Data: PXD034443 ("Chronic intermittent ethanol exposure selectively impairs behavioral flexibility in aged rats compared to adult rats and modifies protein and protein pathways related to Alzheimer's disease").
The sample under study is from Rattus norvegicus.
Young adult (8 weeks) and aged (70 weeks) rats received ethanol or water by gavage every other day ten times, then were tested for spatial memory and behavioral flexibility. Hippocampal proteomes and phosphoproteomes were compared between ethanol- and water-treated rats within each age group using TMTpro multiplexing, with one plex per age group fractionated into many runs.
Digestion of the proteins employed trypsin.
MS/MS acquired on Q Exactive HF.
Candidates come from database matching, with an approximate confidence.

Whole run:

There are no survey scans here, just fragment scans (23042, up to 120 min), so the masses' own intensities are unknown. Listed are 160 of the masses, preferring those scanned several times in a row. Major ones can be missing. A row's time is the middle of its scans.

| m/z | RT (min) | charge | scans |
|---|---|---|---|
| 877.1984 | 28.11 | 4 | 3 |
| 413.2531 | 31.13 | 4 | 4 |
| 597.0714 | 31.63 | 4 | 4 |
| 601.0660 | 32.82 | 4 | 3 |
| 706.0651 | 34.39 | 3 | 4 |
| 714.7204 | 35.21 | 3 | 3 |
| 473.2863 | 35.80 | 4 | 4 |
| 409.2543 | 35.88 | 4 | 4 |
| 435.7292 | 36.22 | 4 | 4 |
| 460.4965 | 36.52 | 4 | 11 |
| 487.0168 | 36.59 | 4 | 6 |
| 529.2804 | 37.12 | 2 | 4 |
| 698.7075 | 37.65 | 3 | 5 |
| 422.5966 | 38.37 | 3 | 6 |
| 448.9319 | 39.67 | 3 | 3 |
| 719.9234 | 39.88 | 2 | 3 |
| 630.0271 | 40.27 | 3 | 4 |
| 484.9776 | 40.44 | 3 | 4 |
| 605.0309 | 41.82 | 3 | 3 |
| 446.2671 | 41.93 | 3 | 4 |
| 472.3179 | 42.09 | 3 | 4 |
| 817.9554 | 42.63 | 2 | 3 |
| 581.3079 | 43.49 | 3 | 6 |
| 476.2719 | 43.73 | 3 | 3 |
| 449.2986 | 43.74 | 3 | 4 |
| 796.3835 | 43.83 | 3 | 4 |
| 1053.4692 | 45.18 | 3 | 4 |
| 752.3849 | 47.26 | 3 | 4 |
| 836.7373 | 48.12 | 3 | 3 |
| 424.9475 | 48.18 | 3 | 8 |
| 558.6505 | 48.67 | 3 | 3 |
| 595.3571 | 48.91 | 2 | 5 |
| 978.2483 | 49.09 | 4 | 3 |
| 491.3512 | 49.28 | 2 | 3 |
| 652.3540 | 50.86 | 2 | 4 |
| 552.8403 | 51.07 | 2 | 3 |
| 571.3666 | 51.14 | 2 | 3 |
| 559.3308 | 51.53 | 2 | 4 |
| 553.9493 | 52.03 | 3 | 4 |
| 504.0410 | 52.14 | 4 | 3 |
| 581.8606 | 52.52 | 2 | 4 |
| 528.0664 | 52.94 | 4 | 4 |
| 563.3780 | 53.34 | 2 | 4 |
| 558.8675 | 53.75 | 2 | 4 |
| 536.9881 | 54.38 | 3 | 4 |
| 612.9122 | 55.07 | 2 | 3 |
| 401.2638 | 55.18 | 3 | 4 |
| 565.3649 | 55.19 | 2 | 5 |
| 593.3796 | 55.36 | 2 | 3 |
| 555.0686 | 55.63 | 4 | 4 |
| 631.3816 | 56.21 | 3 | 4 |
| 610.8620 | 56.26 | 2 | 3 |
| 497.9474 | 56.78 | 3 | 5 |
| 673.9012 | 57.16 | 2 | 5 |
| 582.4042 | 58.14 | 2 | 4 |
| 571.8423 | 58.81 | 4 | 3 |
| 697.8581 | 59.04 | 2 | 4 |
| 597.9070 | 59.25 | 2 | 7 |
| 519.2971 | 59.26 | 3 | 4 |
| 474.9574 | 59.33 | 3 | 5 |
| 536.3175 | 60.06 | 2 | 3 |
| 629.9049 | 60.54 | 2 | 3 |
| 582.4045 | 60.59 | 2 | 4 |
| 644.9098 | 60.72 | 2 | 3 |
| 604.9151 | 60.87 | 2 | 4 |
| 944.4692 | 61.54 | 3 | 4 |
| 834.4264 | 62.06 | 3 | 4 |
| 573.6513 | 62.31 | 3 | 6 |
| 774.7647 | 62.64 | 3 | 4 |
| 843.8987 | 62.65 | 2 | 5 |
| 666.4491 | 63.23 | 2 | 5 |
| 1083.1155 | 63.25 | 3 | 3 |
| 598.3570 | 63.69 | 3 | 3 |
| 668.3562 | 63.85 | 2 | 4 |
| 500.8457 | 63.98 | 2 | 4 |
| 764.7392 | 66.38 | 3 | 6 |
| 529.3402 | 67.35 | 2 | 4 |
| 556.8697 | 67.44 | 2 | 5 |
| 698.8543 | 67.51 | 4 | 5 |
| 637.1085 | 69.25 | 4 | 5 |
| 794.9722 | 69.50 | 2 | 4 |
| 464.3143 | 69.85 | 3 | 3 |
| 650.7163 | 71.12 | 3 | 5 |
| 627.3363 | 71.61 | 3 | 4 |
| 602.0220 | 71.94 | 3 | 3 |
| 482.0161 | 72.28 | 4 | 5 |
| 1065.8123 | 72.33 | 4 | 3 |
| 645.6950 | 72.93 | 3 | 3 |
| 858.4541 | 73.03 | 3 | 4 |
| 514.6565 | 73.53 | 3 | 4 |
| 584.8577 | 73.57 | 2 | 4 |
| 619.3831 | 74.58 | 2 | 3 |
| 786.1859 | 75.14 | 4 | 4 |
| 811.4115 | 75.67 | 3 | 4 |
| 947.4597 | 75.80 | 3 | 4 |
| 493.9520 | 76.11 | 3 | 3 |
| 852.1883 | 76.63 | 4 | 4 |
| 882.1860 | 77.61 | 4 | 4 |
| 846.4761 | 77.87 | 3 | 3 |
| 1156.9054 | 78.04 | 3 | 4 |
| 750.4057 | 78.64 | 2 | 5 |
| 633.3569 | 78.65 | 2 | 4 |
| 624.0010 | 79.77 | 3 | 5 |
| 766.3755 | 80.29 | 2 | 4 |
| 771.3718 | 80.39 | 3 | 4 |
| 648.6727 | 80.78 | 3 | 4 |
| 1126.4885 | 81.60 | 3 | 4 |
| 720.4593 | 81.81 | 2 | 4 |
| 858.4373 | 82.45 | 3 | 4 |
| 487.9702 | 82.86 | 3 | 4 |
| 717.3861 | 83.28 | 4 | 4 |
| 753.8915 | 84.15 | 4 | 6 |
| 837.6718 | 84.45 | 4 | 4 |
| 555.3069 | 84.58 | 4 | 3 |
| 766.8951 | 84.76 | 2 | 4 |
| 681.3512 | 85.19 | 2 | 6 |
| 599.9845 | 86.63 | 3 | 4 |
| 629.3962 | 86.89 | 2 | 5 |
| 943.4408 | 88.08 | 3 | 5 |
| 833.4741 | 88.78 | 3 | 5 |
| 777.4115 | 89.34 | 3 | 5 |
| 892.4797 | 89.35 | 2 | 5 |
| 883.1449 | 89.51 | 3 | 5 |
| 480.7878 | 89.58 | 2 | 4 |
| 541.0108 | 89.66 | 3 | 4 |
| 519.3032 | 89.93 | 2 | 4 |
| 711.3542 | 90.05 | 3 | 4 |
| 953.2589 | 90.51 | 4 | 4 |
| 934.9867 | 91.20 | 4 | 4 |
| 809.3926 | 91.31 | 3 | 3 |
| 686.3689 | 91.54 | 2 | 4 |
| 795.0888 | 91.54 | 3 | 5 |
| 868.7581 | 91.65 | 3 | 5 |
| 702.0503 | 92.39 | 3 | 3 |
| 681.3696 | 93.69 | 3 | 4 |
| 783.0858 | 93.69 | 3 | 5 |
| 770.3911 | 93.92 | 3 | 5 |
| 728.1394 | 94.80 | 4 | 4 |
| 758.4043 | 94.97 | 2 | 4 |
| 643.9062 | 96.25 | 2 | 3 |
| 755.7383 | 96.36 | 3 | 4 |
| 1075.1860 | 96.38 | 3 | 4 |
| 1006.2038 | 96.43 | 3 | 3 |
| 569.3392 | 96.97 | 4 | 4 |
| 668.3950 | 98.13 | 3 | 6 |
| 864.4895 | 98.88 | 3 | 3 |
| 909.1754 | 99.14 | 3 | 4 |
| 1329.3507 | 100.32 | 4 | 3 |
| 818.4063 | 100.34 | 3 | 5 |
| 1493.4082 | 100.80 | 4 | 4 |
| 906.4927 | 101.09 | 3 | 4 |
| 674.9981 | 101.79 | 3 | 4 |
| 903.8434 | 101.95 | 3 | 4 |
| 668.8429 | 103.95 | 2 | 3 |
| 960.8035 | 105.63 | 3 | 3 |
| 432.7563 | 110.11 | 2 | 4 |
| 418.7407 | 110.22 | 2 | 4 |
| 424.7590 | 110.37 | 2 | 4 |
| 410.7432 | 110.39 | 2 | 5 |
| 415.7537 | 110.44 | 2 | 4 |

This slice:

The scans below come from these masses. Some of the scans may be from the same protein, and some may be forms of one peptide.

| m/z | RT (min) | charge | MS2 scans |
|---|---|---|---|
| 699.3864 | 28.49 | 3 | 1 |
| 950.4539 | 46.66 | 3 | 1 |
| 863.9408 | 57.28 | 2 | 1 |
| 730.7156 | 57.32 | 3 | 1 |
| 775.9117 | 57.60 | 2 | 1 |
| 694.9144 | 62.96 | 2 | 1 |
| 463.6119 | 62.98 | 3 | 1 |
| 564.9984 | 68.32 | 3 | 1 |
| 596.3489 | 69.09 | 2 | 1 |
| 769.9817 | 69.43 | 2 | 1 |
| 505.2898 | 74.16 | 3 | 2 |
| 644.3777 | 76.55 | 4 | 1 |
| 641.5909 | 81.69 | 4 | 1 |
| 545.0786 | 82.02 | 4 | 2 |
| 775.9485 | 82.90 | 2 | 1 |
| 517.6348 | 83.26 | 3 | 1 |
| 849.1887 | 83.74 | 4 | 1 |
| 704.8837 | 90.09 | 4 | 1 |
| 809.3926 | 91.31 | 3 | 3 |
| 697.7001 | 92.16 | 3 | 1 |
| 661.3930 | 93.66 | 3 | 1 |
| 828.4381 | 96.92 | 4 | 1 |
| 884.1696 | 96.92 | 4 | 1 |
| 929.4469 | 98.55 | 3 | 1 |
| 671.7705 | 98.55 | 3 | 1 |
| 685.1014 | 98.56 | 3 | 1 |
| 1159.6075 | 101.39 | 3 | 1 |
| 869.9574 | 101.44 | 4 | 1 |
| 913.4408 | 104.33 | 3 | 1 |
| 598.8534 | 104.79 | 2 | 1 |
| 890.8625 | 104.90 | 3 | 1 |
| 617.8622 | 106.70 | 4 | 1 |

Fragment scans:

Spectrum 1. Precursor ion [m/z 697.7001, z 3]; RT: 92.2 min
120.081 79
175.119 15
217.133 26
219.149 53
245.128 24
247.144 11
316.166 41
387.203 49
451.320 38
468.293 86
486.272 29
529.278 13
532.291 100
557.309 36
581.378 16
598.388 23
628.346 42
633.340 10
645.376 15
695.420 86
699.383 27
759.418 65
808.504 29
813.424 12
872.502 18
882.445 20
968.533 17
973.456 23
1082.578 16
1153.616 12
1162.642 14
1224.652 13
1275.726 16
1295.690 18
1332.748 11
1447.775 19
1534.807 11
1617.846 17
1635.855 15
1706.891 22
Annotated peaks:
mz,ion
120.08,F immonium
175.12,y1
219.15,a2
247.14,b2
316.17,PFA internal
387.20,PFAA internal
468.29,y4-CH4SO
486.27,PFAAV internal
532.29,y4
557.31,PFAAVA internal
581.38,y5-CH4SO
628.35,y5-NH3
633.34,b6
645.38,y5
695.42,y6-CH4SO
759.42,y6
808.50,y7-CH4SO
872.50,y7
968.53,y8-CH4SO
1082.58,y9-CH4SO
1153.62,y10-CH4SO
1224.65,y11-CH4SO
1295.69,y12-CH4SO
Top hit: FVPFAAVAAANC[Carbamidomethyl]INIPLM[Oxidation]R
Reliability: likely
Runners-up: FVPFAAVAAANC[Carbamidomethyl]INIP[Oxidation]LMR, long shot
These differ only in where the modification sits.

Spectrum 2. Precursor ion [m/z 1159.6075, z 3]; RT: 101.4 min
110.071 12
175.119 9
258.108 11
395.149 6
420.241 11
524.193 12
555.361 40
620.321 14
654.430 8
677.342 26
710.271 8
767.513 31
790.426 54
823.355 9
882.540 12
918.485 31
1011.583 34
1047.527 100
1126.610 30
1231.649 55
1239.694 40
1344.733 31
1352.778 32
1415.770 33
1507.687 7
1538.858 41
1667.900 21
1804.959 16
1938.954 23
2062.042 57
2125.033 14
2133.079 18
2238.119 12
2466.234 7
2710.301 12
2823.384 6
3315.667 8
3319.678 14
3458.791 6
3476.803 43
Annotated peaks:
mz,ion
110.07,H immonium
175.12,y1
258.11,QE internal
395.15,PC[Carbamidomethyl]H internal
420.24,b1
524.19,PC[Carbamidomethyl]HE internal
555.36,y5
620.32,b3
654.43,y6
677.34,b4
710.27,PC[Carbamidomethyl]HEW internal
767.51,y7
790.43,b5
823.36,PC[Carbamidomethyl]HEWL internal
882.54,y8
918.49,b6
1011.58,y9
1047.53,b7
1126.61,y10
1231.65,b9
1239.69,y11
1344.73,b10
1352.78,y12
1415.77,b11
1538.86,y13
1667.90,y14
1804.96,y15
1938.95,b15
2062.04,y17
2125.03,b16
2133.08,y18
2238.12,b17
2466.23,b19
2710.30,b21
2823.38,b22
3476.80,parent
Top hit: [TMTpro]-DAEGLQELALAPC[Carbamidomethyl]HEWLLDEDLVPVLAR
Reliability: near certain

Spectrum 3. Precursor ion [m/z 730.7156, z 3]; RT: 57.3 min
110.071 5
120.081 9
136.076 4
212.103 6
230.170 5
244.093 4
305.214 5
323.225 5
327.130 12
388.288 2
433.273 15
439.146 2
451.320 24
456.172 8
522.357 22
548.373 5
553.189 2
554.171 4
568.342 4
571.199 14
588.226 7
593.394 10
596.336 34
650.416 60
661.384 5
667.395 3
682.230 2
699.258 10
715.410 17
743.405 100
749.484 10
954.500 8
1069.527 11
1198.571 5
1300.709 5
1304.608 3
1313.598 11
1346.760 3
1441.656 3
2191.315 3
Annotated peaks:
mz,ion
120.08,F immonium
136.08,Y immonium
212.10,PN internal
244.09,DQ internal
305.21,whole tag
327.13,PND internal
433.27,b1
451.32,y1
456.17,PNDE internal
522.36,y2
568.34,a2
571.20,PNDED internal
593.39,y3
596.34,b2
650.42,y4
699.26,PNDEDQ internal
715.41,a3
743.41,b3
749.48,y5
954.50,b5
1069.53,b6
1198.57,b7
1313.60,b8
1441.66,b9
Top hit: [TMTpro]-QYFPNDEDQVGAAK[TMTpro]
Reliability: near certain

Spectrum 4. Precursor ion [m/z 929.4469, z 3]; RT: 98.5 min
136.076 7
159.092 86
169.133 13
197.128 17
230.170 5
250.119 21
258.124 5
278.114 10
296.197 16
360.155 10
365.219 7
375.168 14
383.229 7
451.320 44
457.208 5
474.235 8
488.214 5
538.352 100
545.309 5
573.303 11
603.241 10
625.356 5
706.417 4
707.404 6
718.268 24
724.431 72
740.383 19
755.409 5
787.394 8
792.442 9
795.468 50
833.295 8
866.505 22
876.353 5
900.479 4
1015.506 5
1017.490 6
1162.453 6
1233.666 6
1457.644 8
Annotated peaks:
mz,ion
136.08,Y immonium
159.09,W immonium
169.13,PV-CO internal
197.13,PV internal
250.12,a2
258.12,WA internal
278.11,b2
296.20,PVV internal
360.16,DPF internal
375.17,b3
383.23,PVVS internal
451.32,y1
457.21,b4-NH3
474.24,b4
488.21,PFDQ internal
538.35,y2
545.31,a5
573.30,b5
603.24,PFDQD internal
625.36,PVVSIE internal
706.42,y3-H2O
707.40,y3-NH3
718.27,PFDQDD internal
724.43,y3
755.41,b7-H2O
795.47,y4
866.51,y5
1017.49,b9
Top hit: NYPVVSIEDPFDQDDWAAWSK[TMTpro]
Reliability: near certain

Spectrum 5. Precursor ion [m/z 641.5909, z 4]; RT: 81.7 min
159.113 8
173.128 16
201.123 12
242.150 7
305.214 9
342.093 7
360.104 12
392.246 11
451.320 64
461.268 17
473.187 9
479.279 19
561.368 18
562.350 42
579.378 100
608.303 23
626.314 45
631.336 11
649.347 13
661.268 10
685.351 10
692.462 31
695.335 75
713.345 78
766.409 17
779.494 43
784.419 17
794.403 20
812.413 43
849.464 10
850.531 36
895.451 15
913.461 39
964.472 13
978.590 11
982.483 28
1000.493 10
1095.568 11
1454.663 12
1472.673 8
Annotated peaks:
mz,ion
173.13,VT-CO internal
201.12,VT internal
242.15,LQ internal
305.21,whole tag
342.09,EDD-H2O internal
360.10,EDD internal
392.25,b1
451.32,y1
461.27,b2-H2O
473.19,LEDD internal
479.28,b2
561.37,y2-H2O
562.35,y2-NH3
579.38,y2
608.30,b3-H2O
626.31,b3
649.35,b4-CH4SO
685.35,a4
692.46,y3
695.34,b4-H2O
713.35,b4
779.49,y4
784.42,a5
794.40,b5-H2O
812.41,b5
849.46,b6-CH4SO
850.53,y5
895.45,b6-H2O
913.46,b6
978.59,y6
982.48,b7-H2O
1000.49,b7
1095.57,b8-H2O
1454.66,b11-H2O
1472.67,b11
Top hit: [TMTpro]-SSM[Oxidation]SVTSLEDDLQASIQK[TMTpro]
Reliability: near certain

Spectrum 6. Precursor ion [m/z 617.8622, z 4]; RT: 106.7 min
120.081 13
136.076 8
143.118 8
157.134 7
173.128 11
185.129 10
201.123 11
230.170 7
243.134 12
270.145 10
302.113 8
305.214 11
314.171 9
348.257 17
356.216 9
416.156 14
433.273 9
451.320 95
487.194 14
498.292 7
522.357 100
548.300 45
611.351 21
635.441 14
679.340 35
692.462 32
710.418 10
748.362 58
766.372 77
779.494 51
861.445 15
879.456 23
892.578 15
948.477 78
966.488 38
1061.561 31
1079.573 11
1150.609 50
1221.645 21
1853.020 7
Annotated peaks:
mz,ion
157.13,LA-CO internal
173.13,SI-CO internal
185.13,LA internal
201.12,SI internal
243.13,LE internal
305.21,whole tag
314.17,ALE internal
356.22,LEL internal
433.27,b1
451.32,y1
522.36,y2
548.30,b2
635.44,y3
679.34,b3
692.46,y4
748.36,b4-H2O
766.37,b4
779.49,y5
861.45,b5-H2O
879.46,b5
892.58,y6
948.48,b6-H2O
966.49,b6
1061.56,b7-H2O
1079.57,b7
1150.61,b8
1221.65,b9
Top hit: [TMTpro]-QDMSISLAALELLSGLAK[TMTpro]
Reliability: near certain

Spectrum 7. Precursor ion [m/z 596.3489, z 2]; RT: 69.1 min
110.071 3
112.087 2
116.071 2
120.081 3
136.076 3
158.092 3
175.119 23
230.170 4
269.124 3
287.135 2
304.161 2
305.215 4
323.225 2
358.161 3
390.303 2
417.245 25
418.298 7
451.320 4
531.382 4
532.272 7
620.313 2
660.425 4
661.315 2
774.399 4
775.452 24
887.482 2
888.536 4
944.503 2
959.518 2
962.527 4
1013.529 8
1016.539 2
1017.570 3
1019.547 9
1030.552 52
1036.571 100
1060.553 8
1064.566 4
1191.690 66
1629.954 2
Annotated peaks:
mz,ion
112.09,R-NH3 immonium
158.09,y1-NH3
175.12,y1
287.14,y2-NH3
304.16,y2
305.22,whole tag
358.16,LED internal
390.30,a1
417.25,y3
418.30,b1
531.38,b2
532.27,y4
660.43,b3
661.32,y5
774.40,y6
775.45,b4
888.54,b5
1017.57,b6
1191.69,parent
Top hit: [TMTpro]-LLEDLER
Reliability: near certain

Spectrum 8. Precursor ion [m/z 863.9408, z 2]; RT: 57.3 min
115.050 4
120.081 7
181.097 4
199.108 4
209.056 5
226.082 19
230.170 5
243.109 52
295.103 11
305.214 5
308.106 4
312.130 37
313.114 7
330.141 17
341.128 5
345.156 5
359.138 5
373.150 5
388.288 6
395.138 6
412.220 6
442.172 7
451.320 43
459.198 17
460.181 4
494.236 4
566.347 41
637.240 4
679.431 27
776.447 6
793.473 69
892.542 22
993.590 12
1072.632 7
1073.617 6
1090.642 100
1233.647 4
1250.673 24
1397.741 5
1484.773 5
Annotated peaks:
mz,ion
120.08,F immonium
181.10,PT-H2O internal
199.11,PT internal
226.08,b2-NH3
243.11,b2
305.21,whole tag
308.11,FC[Carbamidomethyl] internal
312.13,b3-H2O
313.11,b3-NH3
330.14,b3
341.13,C[Carbamidomethyl]PT-H2O internal
359.14,C[Carbamidomethyl]PT internal
395.14,SFC[Carbamidomethyl] internal
412.22,PTVN internal
451.32,y1
459.20,b4-H2O
460.18,b4-NH3
566.35,y2
637.24,b5
679.43,y3
776.45,y4-NH3
793.47,y4
892.54,y5
993.59,y6
1072.63,y7-H2O
1073.62,y7-NH3
1090.64,y7
1233.65,y8-NH3
1250.67,y8
1397.74,y9
1484.77,y10
Top hit: NQSFC[Carbamidomethyl]PTVNLDK[TMTpro]
Reliability: near certain

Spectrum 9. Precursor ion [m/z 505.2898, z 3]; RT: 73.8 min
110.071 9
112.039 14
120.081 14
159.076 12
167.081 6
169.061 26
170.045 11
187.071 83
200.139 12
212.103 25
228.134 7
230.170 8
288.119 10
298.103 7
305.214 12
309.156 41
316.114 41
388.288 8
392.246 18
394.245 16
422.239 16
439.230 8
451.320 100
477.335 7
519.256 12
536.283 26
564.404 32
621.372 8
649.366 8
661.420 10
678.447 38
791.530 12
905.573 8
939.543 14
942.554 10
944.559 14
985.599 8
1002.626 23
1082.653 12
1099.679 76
Annotated peaks:
mz,ion
159.08,a2
169.06,b2-H2O
187.07,b2
200.14,NI-CO internal
212.10,PN internal
228.13,NI internal
288.12,a3
298.10,b3-H2O
305.21,whole tag
309.16,PPN internal
316.11,b3
422.24,PPNI internal
439.23,PNIN internal
451.32,y1
536.28,PPNIN internal
564.40,y2
649.37,PPNINI internal
661.42,y3-NH3
678.45,y3
791.53,y4
905.57,y5
985.60,y6-NH3
1002.63,y6
1082.65,y7-NH3
1099.68,y7
Top hit: [Acetyl]-SGEVPPNINIK[TMTpro]
Reliability: near certain

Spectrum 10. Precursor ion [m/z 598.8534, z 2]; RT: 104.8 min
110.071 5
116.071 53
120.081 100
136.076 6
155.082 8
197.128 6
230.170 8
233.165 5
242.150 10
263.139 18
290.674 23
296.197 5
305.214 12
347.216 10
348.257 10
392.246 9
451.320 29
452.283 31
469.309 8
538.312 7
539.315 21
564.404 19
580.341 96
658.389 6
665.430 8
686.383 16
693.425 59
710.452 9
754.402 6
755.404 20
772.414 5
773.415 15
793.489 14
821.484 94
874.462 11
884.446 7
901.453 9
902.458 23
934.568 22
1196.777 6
Annotated peaks:
mz,ion
116.07,y1
120.08,F immonium
242.15,QL internal
263.14,y2
305.21,whole tag
452.28,b1
580.34,b2
665.43,a3
693.43,b3
793.49,a4
821.48,b4
934.57,b5
Top hit: [TMTpro]-FQLQLFP
Reliability: near certain

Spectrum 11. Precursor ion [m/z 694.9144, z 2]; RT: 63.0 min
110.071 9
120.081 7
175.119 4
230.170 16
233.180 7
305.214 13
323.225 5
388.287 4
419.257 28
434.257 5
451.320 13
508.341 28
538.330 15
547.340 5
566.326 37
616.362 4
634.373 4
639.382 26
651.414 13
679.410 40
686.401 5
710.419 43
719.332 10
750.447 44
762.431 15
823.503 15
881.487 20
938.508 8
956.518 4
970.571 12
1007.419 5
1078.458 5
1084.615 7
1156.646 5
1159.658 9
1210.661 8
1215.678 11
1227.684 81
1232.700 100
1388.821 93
Annotated peaks:
mz,ion
120.08,F immonium
305.21,whole tag
419.26,b1
451.32,y1
508.34,y2
538.33,a2
566.33,b2
639.38,y3
651.41,a3
679.41,b3
686.40,parent-NH3(2+)
710.42,y4
750.45,b4
823.50,y5
881.49,b5
938.51,b6
970.57,y6
1388.82,parent
Top hit: [TMTpro]-NFIAMGK[TMTpro]
Reliability: near certain

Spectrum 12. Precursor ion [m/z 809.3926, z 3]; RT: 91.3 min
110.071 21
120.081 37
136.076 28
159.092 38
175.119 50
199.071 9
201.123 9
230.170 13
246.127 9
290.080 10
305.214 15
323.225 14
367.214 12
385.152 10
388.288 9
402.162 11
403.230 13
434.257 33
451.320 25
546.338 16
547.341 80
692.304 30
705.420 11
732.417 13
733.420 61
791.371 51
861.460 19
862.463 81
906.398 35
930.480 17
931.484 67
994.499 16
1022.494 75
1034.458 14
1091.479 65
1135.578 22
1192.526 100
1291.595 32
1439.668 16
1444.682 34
Annotated peaks:
mz,ion
159.09,W immonium
175.12,y1
201.12,VT internal
290.08,EC[Carbamidomethyl] internal
305.21,whole tag
402.16,TGQD internal
403.23,y3
434.26,b1
547.34,b2
692.30,y5
705.42,a3
733.42,b3
791.37,y6
862.46,b4
906.40,y7
994.50,a5
1022.49,b5
1034.46,y8
1091.48,y9
1135.58,b6
1192.53,y10
1291.60,y11
Top hit: [TMTpro]-EIWEC[Carbamidomethyl]LVTGQDVC[Carbamidomethyl]ELDR
Reliability: near certain

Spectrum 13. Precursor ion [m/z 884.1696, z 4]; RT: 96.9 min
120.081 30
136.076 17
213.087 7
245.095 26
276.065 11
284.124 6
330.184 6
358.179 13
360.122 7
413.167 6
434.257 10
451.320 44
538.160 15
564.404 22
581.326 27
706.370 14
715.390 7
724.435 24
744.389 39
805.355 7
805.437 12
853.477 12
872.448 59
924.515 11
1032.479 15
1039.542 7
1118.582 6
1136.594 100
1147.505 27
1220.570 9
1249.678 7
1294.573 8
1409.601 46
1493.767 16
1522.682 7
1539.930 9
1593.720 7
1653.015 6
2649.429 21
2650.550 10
Annotated peaks:
mz,ion
120.08,F immonium
136.08,Y immonium
213.09,DP internal
245.10,PM[Oxidation] internal
276.07,C[Carbamidomethyl]D internal
284.12,PDA internal
358.18,PM[Oxidation]I internal
360.12,DPM[Oxidation] internal
413.17,PDAE internal
434.26,b1
451.32,y1
538.16,C[Carbamidomethyl]DFD internal
564.40,y2
581.33,b2
724.44,y3
744.39,b3
853.48,y4
872.45,b4
924.52,y5
1032.48,b5
1039.54,y6
1118.58,y7-H2O
1136.59,y7
1147.51,b6
1249.68,y8
1294.57,b7
1409.60,b8
1493.77,y10
1522.68,b9
1593.72,b10
Top hit: [TMTpro]-EFYQC[Carbamidomethyl]DFDIAGQFDPM[Oxidation]IPDAEC[Carbamidomethyl]LK[TMTpro]
Reliability: near certain

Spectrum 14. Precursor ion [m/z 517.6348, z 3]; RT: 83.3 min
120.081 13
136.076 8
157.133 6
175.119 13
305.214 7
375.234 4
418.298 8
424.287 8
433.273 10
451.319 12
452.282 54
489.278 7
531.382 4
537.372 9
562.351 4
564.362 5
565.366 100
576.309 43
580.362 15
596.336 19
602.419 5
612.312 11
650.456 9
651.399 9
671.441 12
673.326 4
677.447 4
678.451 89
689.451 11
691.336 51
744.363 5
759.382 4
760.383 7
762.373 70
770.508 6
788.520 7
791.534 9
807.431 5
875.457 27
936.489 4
Annotated peaks:
mz,ion
120.08,F immonium
305.21,whole tag
424.29,a1
451.32,y1
452.28,b1
562.35,y2-H2O
580.36,y2
612.31,b2
759.38,b3
Top hit: [TMTpro]-FC[Carbamidomethyl]FLVEK[TMTpro]
Reliability: very likely

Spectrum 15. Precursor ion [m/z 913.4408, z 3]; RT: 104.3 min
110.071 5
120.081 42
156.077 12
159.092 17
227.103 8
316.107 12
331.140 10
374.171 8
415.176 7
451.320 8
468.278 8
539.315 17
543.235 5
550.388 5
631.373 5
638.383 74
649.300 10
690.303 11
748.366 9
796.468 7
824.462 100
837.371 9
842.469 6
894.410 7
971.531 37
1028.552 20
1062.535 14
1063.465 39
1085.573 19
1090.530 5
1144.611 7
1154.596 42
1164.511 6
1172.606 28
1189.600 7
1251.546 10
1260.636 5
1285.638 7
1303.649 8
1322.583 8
Annotated peaks:
mz,ion
110.07,H immonium
120.08,F immonium
156.08,y1
159.09,W immonium
227.10,PE internal
316.11,y2
374.17,PEF internal
415.18,y3
468.28,b1
539.32,b2
543.24,y4
638.38,b3
649.30,PEFFQ internal
690.30,y5
748.37,PEFFQV internal
796.47,a4
824.46,b4
837.37,y6
971.53,b5
1028.55,b6
1063.47,y8
1085.57,b7
1144.61,a8
1154.60,b8-H2O
1164.51,y9
1172.61,b8
1251.55,y10
1285.64,b9-H2O
1303.65,b9
1322.58,y11
Top hit: [TMTpro]-YAVWFGGSMLASTPEFFQVC[Carbamidomethyl]H
Reliability: near certain

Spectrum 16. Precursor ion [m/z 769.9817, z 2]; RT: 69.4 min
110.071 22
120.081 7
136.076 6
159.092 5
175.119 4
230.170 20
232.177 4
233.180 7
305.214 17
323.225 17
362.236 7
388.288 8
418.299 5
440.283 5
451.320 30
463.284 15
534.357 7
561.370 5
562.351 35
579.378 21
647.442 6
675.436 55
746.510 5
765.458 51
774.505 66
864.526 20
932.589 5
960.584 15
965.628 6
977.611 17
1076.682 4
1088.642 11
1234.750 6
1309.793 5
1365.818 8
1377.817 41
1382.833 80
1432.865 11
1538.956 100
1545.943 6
Annotated peaks:
mz,ion
159.09,W immonium
305.21,whole tag
362.24,b1
451.32,y1
463.28,b2
534.36,a3
561.37,y2-H2O
562.35,b3
579.38,y2
647.44,a4
675.44,b4
746.51,a5
765.46,y3
774.51,b5
864.53,y4
932.59,a6
960.58,b6
977.61,y5
1076.68,y6
1088.64,b7
1538.96,parent
Top hit: [TMTpro]-GTVLVWQK[TMTpro]
Reliability: near certain

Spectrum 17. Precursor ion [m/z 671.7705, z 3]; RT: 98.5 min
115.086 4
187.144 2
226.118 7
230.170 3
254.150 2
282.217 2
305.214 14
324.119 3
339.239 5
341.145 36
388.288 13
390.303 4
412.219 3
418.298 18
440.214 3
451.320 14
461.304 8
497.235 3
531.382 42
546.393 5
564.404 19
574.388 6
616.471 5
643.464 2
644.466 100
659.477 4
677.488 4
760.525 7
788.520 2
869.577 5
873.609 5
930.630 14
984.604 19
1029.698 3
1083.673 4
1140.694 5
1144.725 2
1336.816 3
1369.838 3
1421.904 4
Annotated peaks:
mz,ion
226.12,PQ internal
254.15,GLT[Dehydrated] internal
305.21,whole tag
341.15,PQD internal
390.30,a1
418.30,b1
440.21,PQDV internal
451.32,y1
497.24,PQDVG internal
531.38,b2
546.39,y2-H2O
564.40,y2
616.47,a3
644.47,b3
659.48,y3-H2O
677.49,y3
760.53,y4
869.58,b5
873.61,y5
930.63,y6
984.60,b6
1029.70,y7
1083.67,b7
1140.69,b8
1144.73,y8
1336.82,b10
1369.84,y10
Top hit: [TMTpro]-IIIPQDVGLT[Dehydrated]ILK[TMTpro]
Reliability: very likely

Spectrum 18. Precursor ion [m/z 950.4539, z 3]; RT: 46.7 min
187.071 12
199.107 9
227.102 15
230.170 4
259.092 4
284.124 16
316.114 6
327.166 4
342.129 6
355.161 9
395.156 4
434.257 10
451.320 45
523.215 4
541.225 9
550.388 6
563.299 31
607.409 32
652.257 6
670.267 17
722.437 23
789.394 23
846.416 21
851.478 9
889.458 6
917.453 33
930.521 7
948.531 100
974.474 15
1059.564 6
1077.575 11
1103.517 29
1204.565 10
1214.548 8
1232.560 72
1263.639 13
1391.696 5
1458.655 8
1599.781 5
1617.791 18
Annotated peaks:
mz,ion
187.07,EG internal
199.11,EP-CO internal
227.10,EP internal
259.09,EE internal
284.12,PEG internal
316.11,GEE internal
342.13,PED internal
355.16,PEGA internal
434.26,b1
451.32,y1
541.23,PEGAGE internal
550.39,y2
563.30,b2
607.41,y3
722.44,y4
789.39,b4
846.42,b5
851.48,y5
889.46,a6
917.45,b6
930.52,y6-H2O
948.53,y6
974.47,b7
1059.56,y7-H2O
1077.58,y7
1103.52,b8
1204.57,a9
1214.55,b9-H2O
1232.56,b9
1263.64,y9
1391.70,y11
1458.66,b11
1599.78,y13-H2O
1617.79,y13
Top hit: [TMTpro]-EEPEGAGEEPEGAGEEPEDGVK[TMTpro]
Reliability: near certain

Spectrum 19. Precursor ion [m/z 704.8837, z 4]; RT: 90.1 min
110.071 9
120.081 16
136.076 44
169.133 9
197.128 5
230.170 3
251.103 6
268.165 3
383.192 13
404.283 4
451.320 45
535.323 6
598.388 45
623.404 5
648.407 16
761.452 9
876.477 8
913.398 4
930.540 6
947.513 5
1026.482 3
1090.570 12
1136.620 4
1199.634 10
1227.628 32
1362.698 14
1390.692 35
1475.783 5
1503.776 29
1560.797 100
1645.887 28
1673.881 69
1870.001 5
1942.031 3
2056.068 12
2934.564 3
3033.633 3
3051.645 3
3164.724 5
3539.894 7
Annotated peaks:
mz,ion
110.07,H immonium
120.08,F immonium
136.08,Y immonium
169.13,PV-CO internal
197.13,PV internal
268.17,LPG internal
383.19,PVAD internal
404.28,b1
451.32,y1
535.32,b2
598.39,y2
648.41,b3
761.45,y3
876.48,y4
930.54,b6
947.51,y5
1090.57,b7
1199.63,a8
1227.63,b8
1362.70,a9
1390.69,b9
1475.78,a10
1503.78,b10
1560.80,b11
1645.89,a12
1673.88,b12
1870.00,b14
2056.07,b16
Top hit: [TMTpro]-VMLPGQC[Carbamidomethyl]HYLGLPVADYFK[TMTpro]
Reliability: near certain

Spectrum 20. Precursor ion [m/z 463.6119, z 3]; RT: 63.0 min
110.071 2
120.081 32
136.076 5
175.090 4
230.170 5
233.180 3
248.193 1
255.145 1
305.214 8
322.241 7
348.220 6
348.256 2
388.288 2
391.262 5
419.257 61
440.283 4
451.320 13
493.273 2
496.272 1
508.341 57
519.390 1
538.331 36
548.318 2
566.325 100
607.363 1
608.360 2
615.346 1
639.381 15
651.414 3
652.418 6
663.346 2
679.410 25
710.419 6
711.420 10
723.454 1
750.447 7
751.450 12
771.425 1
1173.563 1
The same neutral mass as scan 11, at another charge and at about the same time. Shared peaks include scan 11's b1, b2, b3, b4, y1, y2, y3 and y4.
Annotated peaks:
mz,ion
120.08,F immonium
305.21,whole tag
391.26,a1
419.26,b1
451.32,y1
508.34,y2
538.33,a2
548.32,b2-H2O
566.33,b2
639.38,y3
651.41,a3
679.41,b3
710.42,y4
750.45,b4
Top hit: [TMTpro]-NFIAMGK[TMTpro]
Reliability: near certain

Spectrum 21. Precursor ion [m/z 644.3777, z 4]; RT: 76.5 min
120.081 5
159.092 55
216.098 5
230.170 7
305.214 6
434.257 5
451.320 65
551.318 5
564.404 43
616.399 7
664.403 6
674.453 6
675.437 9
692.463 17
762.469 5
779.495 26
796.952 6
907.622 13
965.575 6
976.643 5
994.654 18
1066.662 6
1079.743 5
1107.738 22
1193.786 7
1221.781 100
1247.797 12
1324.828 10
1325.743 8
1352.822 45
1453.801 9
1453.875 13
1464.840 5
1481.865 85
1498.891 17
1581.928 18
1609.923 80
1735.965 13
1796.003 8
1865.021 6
Annotated peaks:
mz,ion
159.09,W immonium
216.10,SQ internal
305.21,whole tag
451.32,y1
564.40,y2
674.45,y3-H2O
675.44,y3-NH3
692.46,y3
762.47,y4-NH3
779.50,y4
796.95,b9-NH3(2+)
907.62,b3
965.58,y5
976.64,b4-H2O
994.65,b4
1079.74,a5
1107.74,b5
1193.79,a6
1221.78,b6
1324.83,a7
1352.82,b7
1453.88,a8
1464.84,b8-NH3
1481.87,b8
1581.93,a9
1609.92,b9
1796.00,b10
1865.02,b11-H2O
Top hit: [TMTpro]-K[TMTpro]GISLNMEQWSQLK[TMTpro]
Reliability: near certain

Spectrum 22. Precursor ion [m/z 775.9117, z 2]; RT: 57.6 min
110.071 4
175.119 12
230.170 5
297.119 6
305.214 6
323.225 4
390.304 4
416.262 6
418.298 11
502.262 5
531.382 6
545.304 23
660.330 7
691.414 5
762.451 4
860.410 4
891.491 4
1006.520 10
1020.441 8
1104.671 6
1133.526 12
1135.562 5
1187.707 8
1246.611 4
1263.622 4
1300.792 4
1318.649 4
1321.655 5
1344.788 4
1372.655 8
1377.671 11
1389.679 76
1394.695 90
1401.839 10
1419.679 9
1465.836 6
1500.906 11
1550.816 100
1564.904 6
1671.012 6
Annotated peaks:
mz,ion
175.12,y1
305.21,whole tag
390.30,a1
416.26,y3
418.30,b1
531.38,b2
545.30,y4
660.33,y5
691.41,b3
762.45,b4
860.41,y7
891.49,b5
1006.52,b6
1020.44,y8
1133.53,y9
1135.56,b7
1263.62,b8
1550.82,parent
Top hit: [TMTpro]-LLC[Carbamidomethyl]AEDEQIR
Reliability: near certain

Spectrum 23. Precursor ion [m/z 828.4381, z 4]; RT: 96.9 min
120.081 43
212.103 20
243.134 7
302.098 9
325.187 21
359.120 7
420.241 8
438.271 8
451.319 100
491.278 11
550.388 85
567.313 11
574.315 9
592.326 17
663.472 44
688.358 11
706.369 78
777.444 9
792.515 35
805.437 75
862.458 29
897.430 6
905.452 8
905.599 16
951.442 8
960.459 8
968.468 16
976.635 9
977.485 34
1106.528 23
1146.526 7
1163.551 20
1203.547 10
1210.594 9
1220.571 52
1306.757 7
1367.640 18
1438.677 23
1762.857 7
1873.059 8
Annotated peaks:
mz,ion
120.08,F immonium
212.10,PN internal
243.13,LE internal
302.10,GDE internal
325.19,PNI internal
359.12,GDEG internal
420.24,b1
438.27,PNIL internal
451.32,y1
491.28,b2
550.39,y2
567.31,PNILE internal
574.32,b3-H2O
592.33,b3
663.47,y3
688.36,b4-H2O
706.37,b4
777.44,a5
792.52,y4
805.44,b5
862.46,b6
905.60,y5
960.46,b7-NH3
976.64,y6
977.49,b7
1106.53,b8
1146.53,b9-NH3
1163.55,b9
1203.55,b10-NH3
1220.57,b10
1306.76,y9
1367.64,b11
1438.68,b12
1762.86,b15
1873.06,y14
Top hit: [TMTpro]-DATNVGDEGGFAPNILENSEALELVK[TMTpro]
Reliability: near certain

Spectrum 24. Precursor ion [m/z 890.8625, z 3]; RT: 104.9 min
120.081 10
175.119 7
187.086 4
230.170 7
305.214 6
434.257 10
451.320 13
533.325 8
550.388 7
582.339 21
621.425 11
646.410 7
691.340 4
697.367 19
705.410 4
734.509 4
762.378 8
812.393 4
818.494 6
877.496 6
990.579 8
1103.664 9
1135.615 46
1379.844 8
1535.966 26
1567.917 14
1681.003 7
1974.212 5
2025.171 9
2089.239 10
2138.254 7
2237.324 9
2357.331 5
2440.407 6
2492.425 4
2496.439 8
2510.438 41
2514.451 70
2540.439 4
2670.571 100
Annotated peaks:
mz,ion
120.08,F immonium
175.12,y1
305.21,whole tag
434.26,b1
533.33,b2
582.34,y4
646.41,b3
697.37,y5
812.39,y6
877.50,b6
990.58,b7
1103.66,b8
1135.62,y9
1535.97,b9
1567.92,y10
1681.00,y11
1974.21,b13
2025.17,y15
2089.24,b14
2138.25,y16
2237.32,y17
2670.57,parent
Top hit: [TMTpro]-EVLGSSLIK[TMTpro]PLLDDFLFR
Reliability: near certain

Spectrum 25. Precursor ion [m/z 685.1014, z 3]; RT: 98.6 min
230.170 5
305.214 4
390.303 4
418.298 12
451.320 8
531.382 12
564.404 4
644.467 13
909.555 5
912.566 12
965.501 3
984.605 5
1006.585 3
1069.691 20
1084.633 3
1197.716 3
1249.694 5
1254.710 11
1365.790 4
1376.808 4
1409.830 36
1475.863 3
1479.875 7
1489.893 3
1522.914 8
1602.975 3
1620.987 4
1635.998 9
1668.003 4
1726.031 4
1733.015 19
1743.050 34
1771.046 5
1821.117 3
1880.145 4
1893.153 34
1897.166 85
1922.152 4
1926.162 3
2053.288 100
Against scan 17, the neutral mass is about 39.99 Da heavier. Recurring here: scan 17's b1, b2, b3, y1 and y2. Moved by the same mass: that scan's b10 to 1376.81, y10 to 1409.83.
Annotated peaks:
mz,ion
305.21,whole tag
390.30,a1
418.30,b1
451.32,y1
531.38,b2
564.40,y2
644.47,b3
1006.59,b6
1376.81,b10
1409.83,y10
1489.89,b11
1522.91,y11
1602.98,b12
1636.00,y12
2053.29,parent
Top hit: [TMTpro]-IIIPQDVGLTILK[TMTpro] plus a sodium ion in place of a proton (+21.982 Da), site not determined
Reliability: very likely

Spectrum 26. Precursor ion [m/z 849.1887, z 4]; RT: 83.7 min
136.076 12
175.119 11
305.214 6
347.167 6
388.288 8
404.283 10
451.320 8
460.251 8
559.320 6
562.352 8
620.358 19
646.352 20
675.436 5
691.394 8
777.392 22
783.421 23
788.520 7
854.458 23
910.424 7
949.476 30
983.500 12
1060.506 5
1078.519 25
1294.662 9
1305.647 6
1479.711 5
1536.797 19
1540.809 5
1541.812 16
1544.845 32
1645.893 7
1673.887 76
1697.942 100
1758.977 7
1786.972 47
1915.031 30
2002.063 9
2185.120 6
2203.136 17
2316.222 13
Annotated peaks:
mz,ion
136.08,Y immonium
175.12,y1
305.21,whole tag
347.17,y3
404.28,b1
460.25,y4
559.32,y5
562.35,EK[TMTpro] internal
620.36,b3
646.35,y6
675.44,K[TMTpro]EI internal
691.39,EEK[TMTpro] internal
777.39,y7
783.42,b4
854.46,b5
949.48,y9
983.50,b6
1060.51,y10-H2O
1078.52,y10
1305.65,y12
1479.71,y14
1544.85,b8
1645.89,a9
1673.89,b9
1758.98,a10
1786.97,b10
1915.03,b11
2002.06,b12
2185.12,b14-H2O
2203.14,b14
2316.22,b15
Top hit: [TMTpro]-VTDYAEEK[TMTpro]EIQSSNLETAMSVIGDR
Reliability: near certain

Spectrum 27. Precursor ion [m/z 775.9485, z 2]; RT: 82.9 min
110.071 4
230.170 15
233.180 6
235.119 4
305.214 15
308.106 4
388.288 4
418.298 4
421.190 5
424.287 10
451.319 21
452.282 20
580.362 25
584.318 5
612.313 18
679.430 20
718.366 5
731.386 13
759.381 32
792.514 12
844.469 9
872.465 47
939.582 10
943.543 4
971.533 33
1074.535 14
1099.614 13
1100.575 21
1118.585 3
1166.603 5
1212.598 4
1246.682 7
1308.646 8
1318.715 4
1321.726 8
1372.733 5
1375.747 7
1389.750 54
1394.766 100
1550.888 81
The same neutral mass as scan 14, in a different charge state and at about the same time. Shared peaks include scan 14's b1, b2, b3, y1 and y2.
Annotated peaks:
mz,ion
305.21,whole tag
308.11,C[Carbamidomethyl]F internal
421.19,C[Carbamidomethyl]FL internal
424.29,a1
451.32,y1
452.28,b1
580.36,y2
584.32,a2
612.31,b2
679.43,y3
731.39,a3
759.38,b3
792.51,y4
844.47,a4
872.47,b4
939.58,y5
943.54,a5
971.53,b5
1099.61,y6
1100.58,b6
1550.89,parent
Top hit: [TMTpro]-FC[Carbamidomethyl]FLVEK[TMTpro]
Reliability: near certain

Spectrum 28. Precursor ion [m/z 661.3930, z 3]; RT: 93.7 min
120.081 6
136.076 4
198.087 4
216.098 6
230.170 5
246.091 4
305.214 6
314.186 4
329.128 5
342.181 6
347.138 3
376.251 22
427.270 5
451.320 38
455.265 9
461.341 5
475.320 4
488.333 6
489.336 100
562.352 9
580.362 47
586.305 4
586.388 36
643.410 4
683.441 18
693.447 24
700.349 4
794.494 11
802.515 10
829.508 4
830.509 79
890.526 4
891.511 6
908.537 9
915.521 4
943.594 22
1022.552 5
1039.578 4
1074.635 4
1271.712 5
Annotated peaks:
mz,ion
120.08,F immonium
198.09,NT-H2O internal
216.10,NT internal
246.09,MN internal
305.21,whole tag
329.13,MNT-H2O internal
342.18,PPF internal
347.14,MNT internal
376.25,b1
451.32,y1
455.27,IPPF internal
461.34,a2
489.34,b2
562.35,y2-H2O
580.36,y2
586.31,PPFIM internal
586.39,b3
683.44,b4
693.45,y3
700.35,PPFIMN internal
794.49,y4
802.52,a5
830.51,b5
890.53,y5-H2O
891.51,y5-NH3
908.54,y5
943.59,b6
1022.55,y6-NH3
1039.58,y6
1074.64,b7
1271.71,b9-H2O
Top hit: [TMTpro]-AIPPFIMNTLEK[TMTpro]
Reliability: near certain

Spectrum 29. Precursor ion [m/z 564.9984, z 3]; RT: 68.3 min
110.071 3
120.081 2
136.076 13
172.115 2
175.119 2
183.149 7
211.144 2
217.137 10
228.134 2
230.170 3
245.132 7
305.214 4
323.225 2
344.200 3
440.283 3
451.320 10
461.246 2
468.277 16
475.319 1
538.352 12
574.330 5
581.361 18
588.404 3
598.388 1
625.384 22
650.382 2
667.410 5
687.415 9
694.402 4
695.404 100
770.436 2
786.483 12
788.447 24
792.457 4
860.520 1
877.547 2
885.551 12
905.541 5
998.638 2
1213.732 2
Annotated peaks:
mz,ion
136.08,Y immonium
183.15,PL-CO internal
211.14,PL internal
228.13,LN internal
305.21,whole tag
440.28,a1
451.32,y1
468.28,b1
538.35,y2
581.36,b2
625.38,y3
667.41,a3
695.40,b3
770.44,y4-H2O
788.45,y4
792.46,b4
877.55,a5
905.54,b5
Top hit: [TMTpro]-YLNPLYSSK[TMTpro]
Reliability: near certain

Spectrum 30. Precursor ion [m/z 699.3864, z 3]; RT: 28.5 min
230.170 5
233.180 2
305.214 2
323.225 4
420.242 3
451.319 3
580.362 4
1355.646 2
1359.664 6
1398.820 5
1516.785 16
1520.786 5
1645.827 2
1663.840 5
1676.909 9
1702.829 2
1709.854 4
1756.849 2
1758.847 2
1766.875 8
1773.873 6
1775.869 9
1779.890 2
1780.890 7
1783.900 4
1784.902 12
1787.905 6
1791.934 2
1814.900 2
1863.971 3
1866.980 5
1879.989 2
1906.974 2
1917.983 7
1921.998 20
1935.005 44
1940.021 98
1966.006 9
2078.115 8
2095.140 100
Annotated peaks:
mz,ion
305.21,whole tag
420.24,b1
451.32,y1
580.36,y2
1398.82,y6
1516.79,b7
1645.83,b8
1676.91,y8
Top hit: [TMTpro]-DYDRDK[TMTpro]DEK[TMTpro]
Reliability: very likely

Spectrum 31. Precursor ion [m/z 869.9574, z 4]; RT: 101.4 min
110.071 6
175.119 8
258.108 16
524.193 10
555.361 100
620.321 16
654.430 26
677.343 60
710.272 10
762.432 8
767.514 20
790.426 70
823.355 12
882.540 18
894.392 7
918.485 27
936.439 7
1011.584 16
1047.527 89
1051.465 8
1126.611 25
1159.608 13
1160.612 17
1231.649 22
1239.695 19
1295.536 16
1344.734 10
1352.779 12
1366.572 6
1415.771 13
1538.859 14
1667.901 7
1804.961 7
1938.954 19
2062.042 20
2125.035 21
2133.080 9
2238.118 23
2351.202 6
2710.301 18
The same neutral mass as scan 2, at another charge and at about the same time. The peaks in common include that scan's y10, y11, y12, y13, y14, y15, y17 and y18.
Annotated peaks:
mz,ion
110.07,H immonium
175.12,y1
258.11,QE internal
524.19,PC[Carbamidomethyl]HE internal
555.36,y5
620.32,b3
654.43,y6
677.34,b4
710.27,PC[Carbamidomethyl]HEW internal
762.43,a5
767.51,y7
790.43,b5
823.36,PC[Carbamidomethyl]HEWL internal
882.54,y8
918.49,b6
1011.58,y9
1047.53,b7
1126.61,y10
1159.61,parent(3+)
1160.61,b8
1231.65,b9
1239.70,y11
1344.73,b10
1352.78,y12
1415.77,b11
1538.86,y13
1667.90,y14
1804.96,y15
1938.95,b15
2062.04,y17
2125.04,b16
2133.08,y18
2238.12,b17
2351.20,b18
2710.30,b21
Top hit: [TMTpro]-DAEGLQELALAPC[Carbamidomethyl]HEWLLDEDLVPVLAR
Reliability: near certain

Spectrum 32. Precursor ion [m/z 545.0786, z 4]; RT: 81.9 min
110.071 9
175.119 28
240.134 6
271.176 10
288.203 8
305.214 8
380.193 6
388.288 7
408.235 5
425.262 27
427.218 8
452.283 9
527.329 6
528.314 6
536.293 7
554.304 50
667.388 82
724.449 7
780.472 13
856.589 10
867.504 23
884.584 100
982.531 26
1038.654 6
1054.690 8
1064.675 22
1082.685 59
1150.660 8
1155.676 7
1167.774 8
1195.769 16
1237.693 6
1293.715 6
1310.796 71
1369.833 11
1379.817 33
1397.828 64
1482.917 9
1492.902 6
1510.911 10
Annotated peaks:
mz,ion
110.07,H immonium
175.12,y1
271.18,y2-NH3
288.20,y2
305.21,whole tag
380.19,IEH internal
408.24,y3-NH3
425.26,y3
427.22,PTID internal
452.28,b1
536.29,y4-H2O
554.30,y4
667.39,y5
780.47,y6
856.59,a2
867.50,y7
884.58,b2
982.53,y8
1054.69,a4
1064.68,b4-H2O
1082.69,b4
1167.77,a5
1195.77,b5
1293.72,y11
1310.80,b6
1369.83,a7
1379.82,b7-H2O
1397.83,b7
1482.92,a8
1492.90,b8-H2O
1510.91,b8
Top hit: [TMTpro]-FK[TMTpro]PTIDSIIEHLR
Reliability: near certain

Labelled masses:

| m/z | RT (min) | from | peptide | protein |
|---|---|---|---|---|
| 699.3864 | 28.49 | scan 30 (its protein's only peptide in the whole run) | [TMTpro]-DYDRDK[TMTpro]DEK[TMTpro] | Rcn1 (rests on one peptide) |
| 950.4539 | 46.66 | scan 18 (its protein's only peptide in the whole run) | [TMTpro]-EEPEGAGEEPEGAGEEPEDGVK[TMTpro] | Ddx18 (rests on one peptide) |
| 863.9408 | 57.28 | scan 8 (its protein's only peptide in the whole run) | NQSFC[Carbamidomethyl]PTVNLDK[TMTpro] | Rpl27a (rests on one peptide) |
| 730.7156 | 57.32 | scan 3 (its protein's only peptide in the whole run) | [TMTpro]-QYFPNDEDQVGAAK[TMTpro] | P4ha1 (rests on one peptide) |
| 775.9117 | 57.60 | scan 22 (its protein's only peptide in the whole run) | [TMTpro]-LLC[Carbamidomethyl]AEDEQIR | Grb10 (rests on one peptide) |
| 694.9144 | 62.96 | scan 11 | [TMTpro]-NFIAMGK[TMTpro] | Baiap2 |
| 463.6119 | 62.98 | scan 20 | [TMTpro]-NFIAMGK[TMTpro] | Baiap2 |
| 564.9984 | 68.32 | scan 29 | [TMTpro]-YLNPLYSSK[TMTpro] | Mtmr6 |
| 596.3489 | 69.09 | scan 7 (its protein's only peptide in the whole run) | [TMTpro]-LLEDLER | Lamb1 (rests on one peptide) |
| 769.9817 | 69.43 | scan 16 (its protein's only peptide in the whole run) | [TMTpro]-GTVLVWQK[TMTpro] | Thg1l (rests on one peptide) |
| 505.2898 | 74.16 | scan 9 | [Acetyl]-SGEVPPNINIK[TMTpro] | Sfxn1 |
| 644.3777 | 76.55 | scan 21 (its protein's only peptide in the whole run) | [TMTpro]-K[TMTpro]GISLNMEQWSQLK[TMTpro] | Sub1 (rests on one peptide) |
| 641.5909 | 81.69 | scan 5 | [TMTpro]-SSM[Oxidation]SVTSLEDDLQASIQK[TMTpro] | Sfxn1 |
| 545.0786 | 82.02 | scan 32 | [TMTpro]-FK[TMTpro]PTIDSIIEHLR | Hspa12a |
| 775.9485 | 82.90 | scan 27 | [TMTpro]-FC[Carbamidomethyl]FLVEK[TMTpro] | Baiap2 |
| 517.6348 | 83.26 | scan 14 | [TMTpro]-FC[Carbamidomethyl]FLVEK[TMTpro] | Baiap2 |
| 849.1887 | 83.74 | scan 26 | [TMTpro]-VTDYAEEK[TMTpro]EIQSSNLETAMSVIGDR | Hypk |
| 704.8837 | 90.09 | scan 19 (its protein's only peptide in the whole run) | [TMTpro]-VMLPGQC[Carbamidomethyl]HYLGLPVADYFK[TMTpro] | Similar to prion protein interacting protein 1, isoform CRA_b (A6JZE0) (rests on one peptide) |
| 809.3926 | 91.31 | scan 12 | [TMTpro]-EIWEC[Carbamidomethyl]LVTGQDVC[Carbamidomethyl]ELDR | Usp24 |
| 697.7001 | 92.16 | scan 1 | FVPFAAVAAANC[Carbamidomethyl]INIPLM[Oxidation]R (site uncertain) | Sfxn1 (or a close relative) |
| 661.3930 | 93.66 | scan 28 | [TMTpro]-AIPPFIMNTLEK[TMTpro] | Sfxn1 |
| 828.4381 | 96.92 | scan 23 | [TMTpro]-DATNVGDEGGFAPNILENSEALELVK[TMTpro] | Eno2 |
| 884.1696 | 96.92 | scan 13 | [TMTpro]-EFYQC[Carbamidomethyl]DFDIAGQFDPM[Oxidation]IPDAEC[Carbamidomethyl]LK[TMTpro] | Hars1 |
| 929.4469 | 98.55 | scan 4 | NYPVVSIEDPFDQDDWAAWSK[TMTpro] | Eno2 |
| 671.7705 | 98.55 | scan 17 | [TMTpro]-IIIPQDVGLT[Dehydrated]ILK[TMTpro] | Hspa12a |
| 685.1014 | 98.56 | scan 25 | [TMTpro]-IIIPQDVGLTILK[TMTpro] and a sodium ion in place of a proton (+21.982 Da), position not fixed by the fragments | Hspa12a |
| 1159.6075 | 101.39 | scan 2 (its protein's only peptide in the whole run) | [TMTpro]-DAEGLQELALAPC[Carbamidomethyl]HEWLLDEDLVPVLAR | Fbxl15 (rests on one peptide) |
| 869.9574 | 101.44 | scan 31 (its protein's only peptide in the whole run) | [TMTpro]-DAEGLQELALAPC[Carbamidomethyl]HEWLLDEDLVPVLAR | Fbxl15 (rests on one peptide) |
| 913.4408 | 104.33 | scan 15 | [TMTpro]-YAVWFGGSMLASTPEFFQVC[Carbamidomethyl]H | a variant or close relative of Actr3 |
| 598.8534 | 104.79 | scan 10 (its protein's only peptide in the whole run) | [TMTpro]-FQLQLFP | Tbc1d20 (rests on one peptide) |
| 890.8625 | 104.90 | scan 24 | [TMTpro]-EVLGSSLIK[TMTpro]PLLDDFLFR | Usp24 |
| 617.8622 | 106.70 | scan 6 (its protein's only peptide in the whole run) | [TMTpro]-QDMSISLAALELLSGLAK[TMTpro] | Ralgapb (rests on one peptide) |

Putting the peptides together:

- Scans 1, 5, 9 and 28: 4 peptides of Sideroflexin-1 (Sfxn1, Q63965). These scans cover residues 2-12, 179-197, 242-253 and 291-308 of its 322 residues. 1 of the peptides could also come from a close relative.
- Scans 4 and 23: 2 peptides of Gamma-enolase (Eno2, P07323). These scans cover residues 203-228 and 286-306 of its 434 residues.
- Scans 11, 14, 20 and 27: 2 peptides of BAR/IMD domain-containing adapter protein 2 (Baiap2, Q6GMN2). These scans cover residues 30-36 and 194-200 of its 535 residues.
- Scans 12 and 24: 2 peptides of ubiquitinyl hydrolase 1 (Usp24, A0A8I6A2B7). These scans cover residues 750-766 and 1602-1619 of its 2637 residues.
- Scans 17, 25 and 32: 2 peptides of Heat shock 70 kDa protein 12A (Hspa12a, A0A8I6A691). These scans cover residues 468-480 and 520-532 of its 691 residues.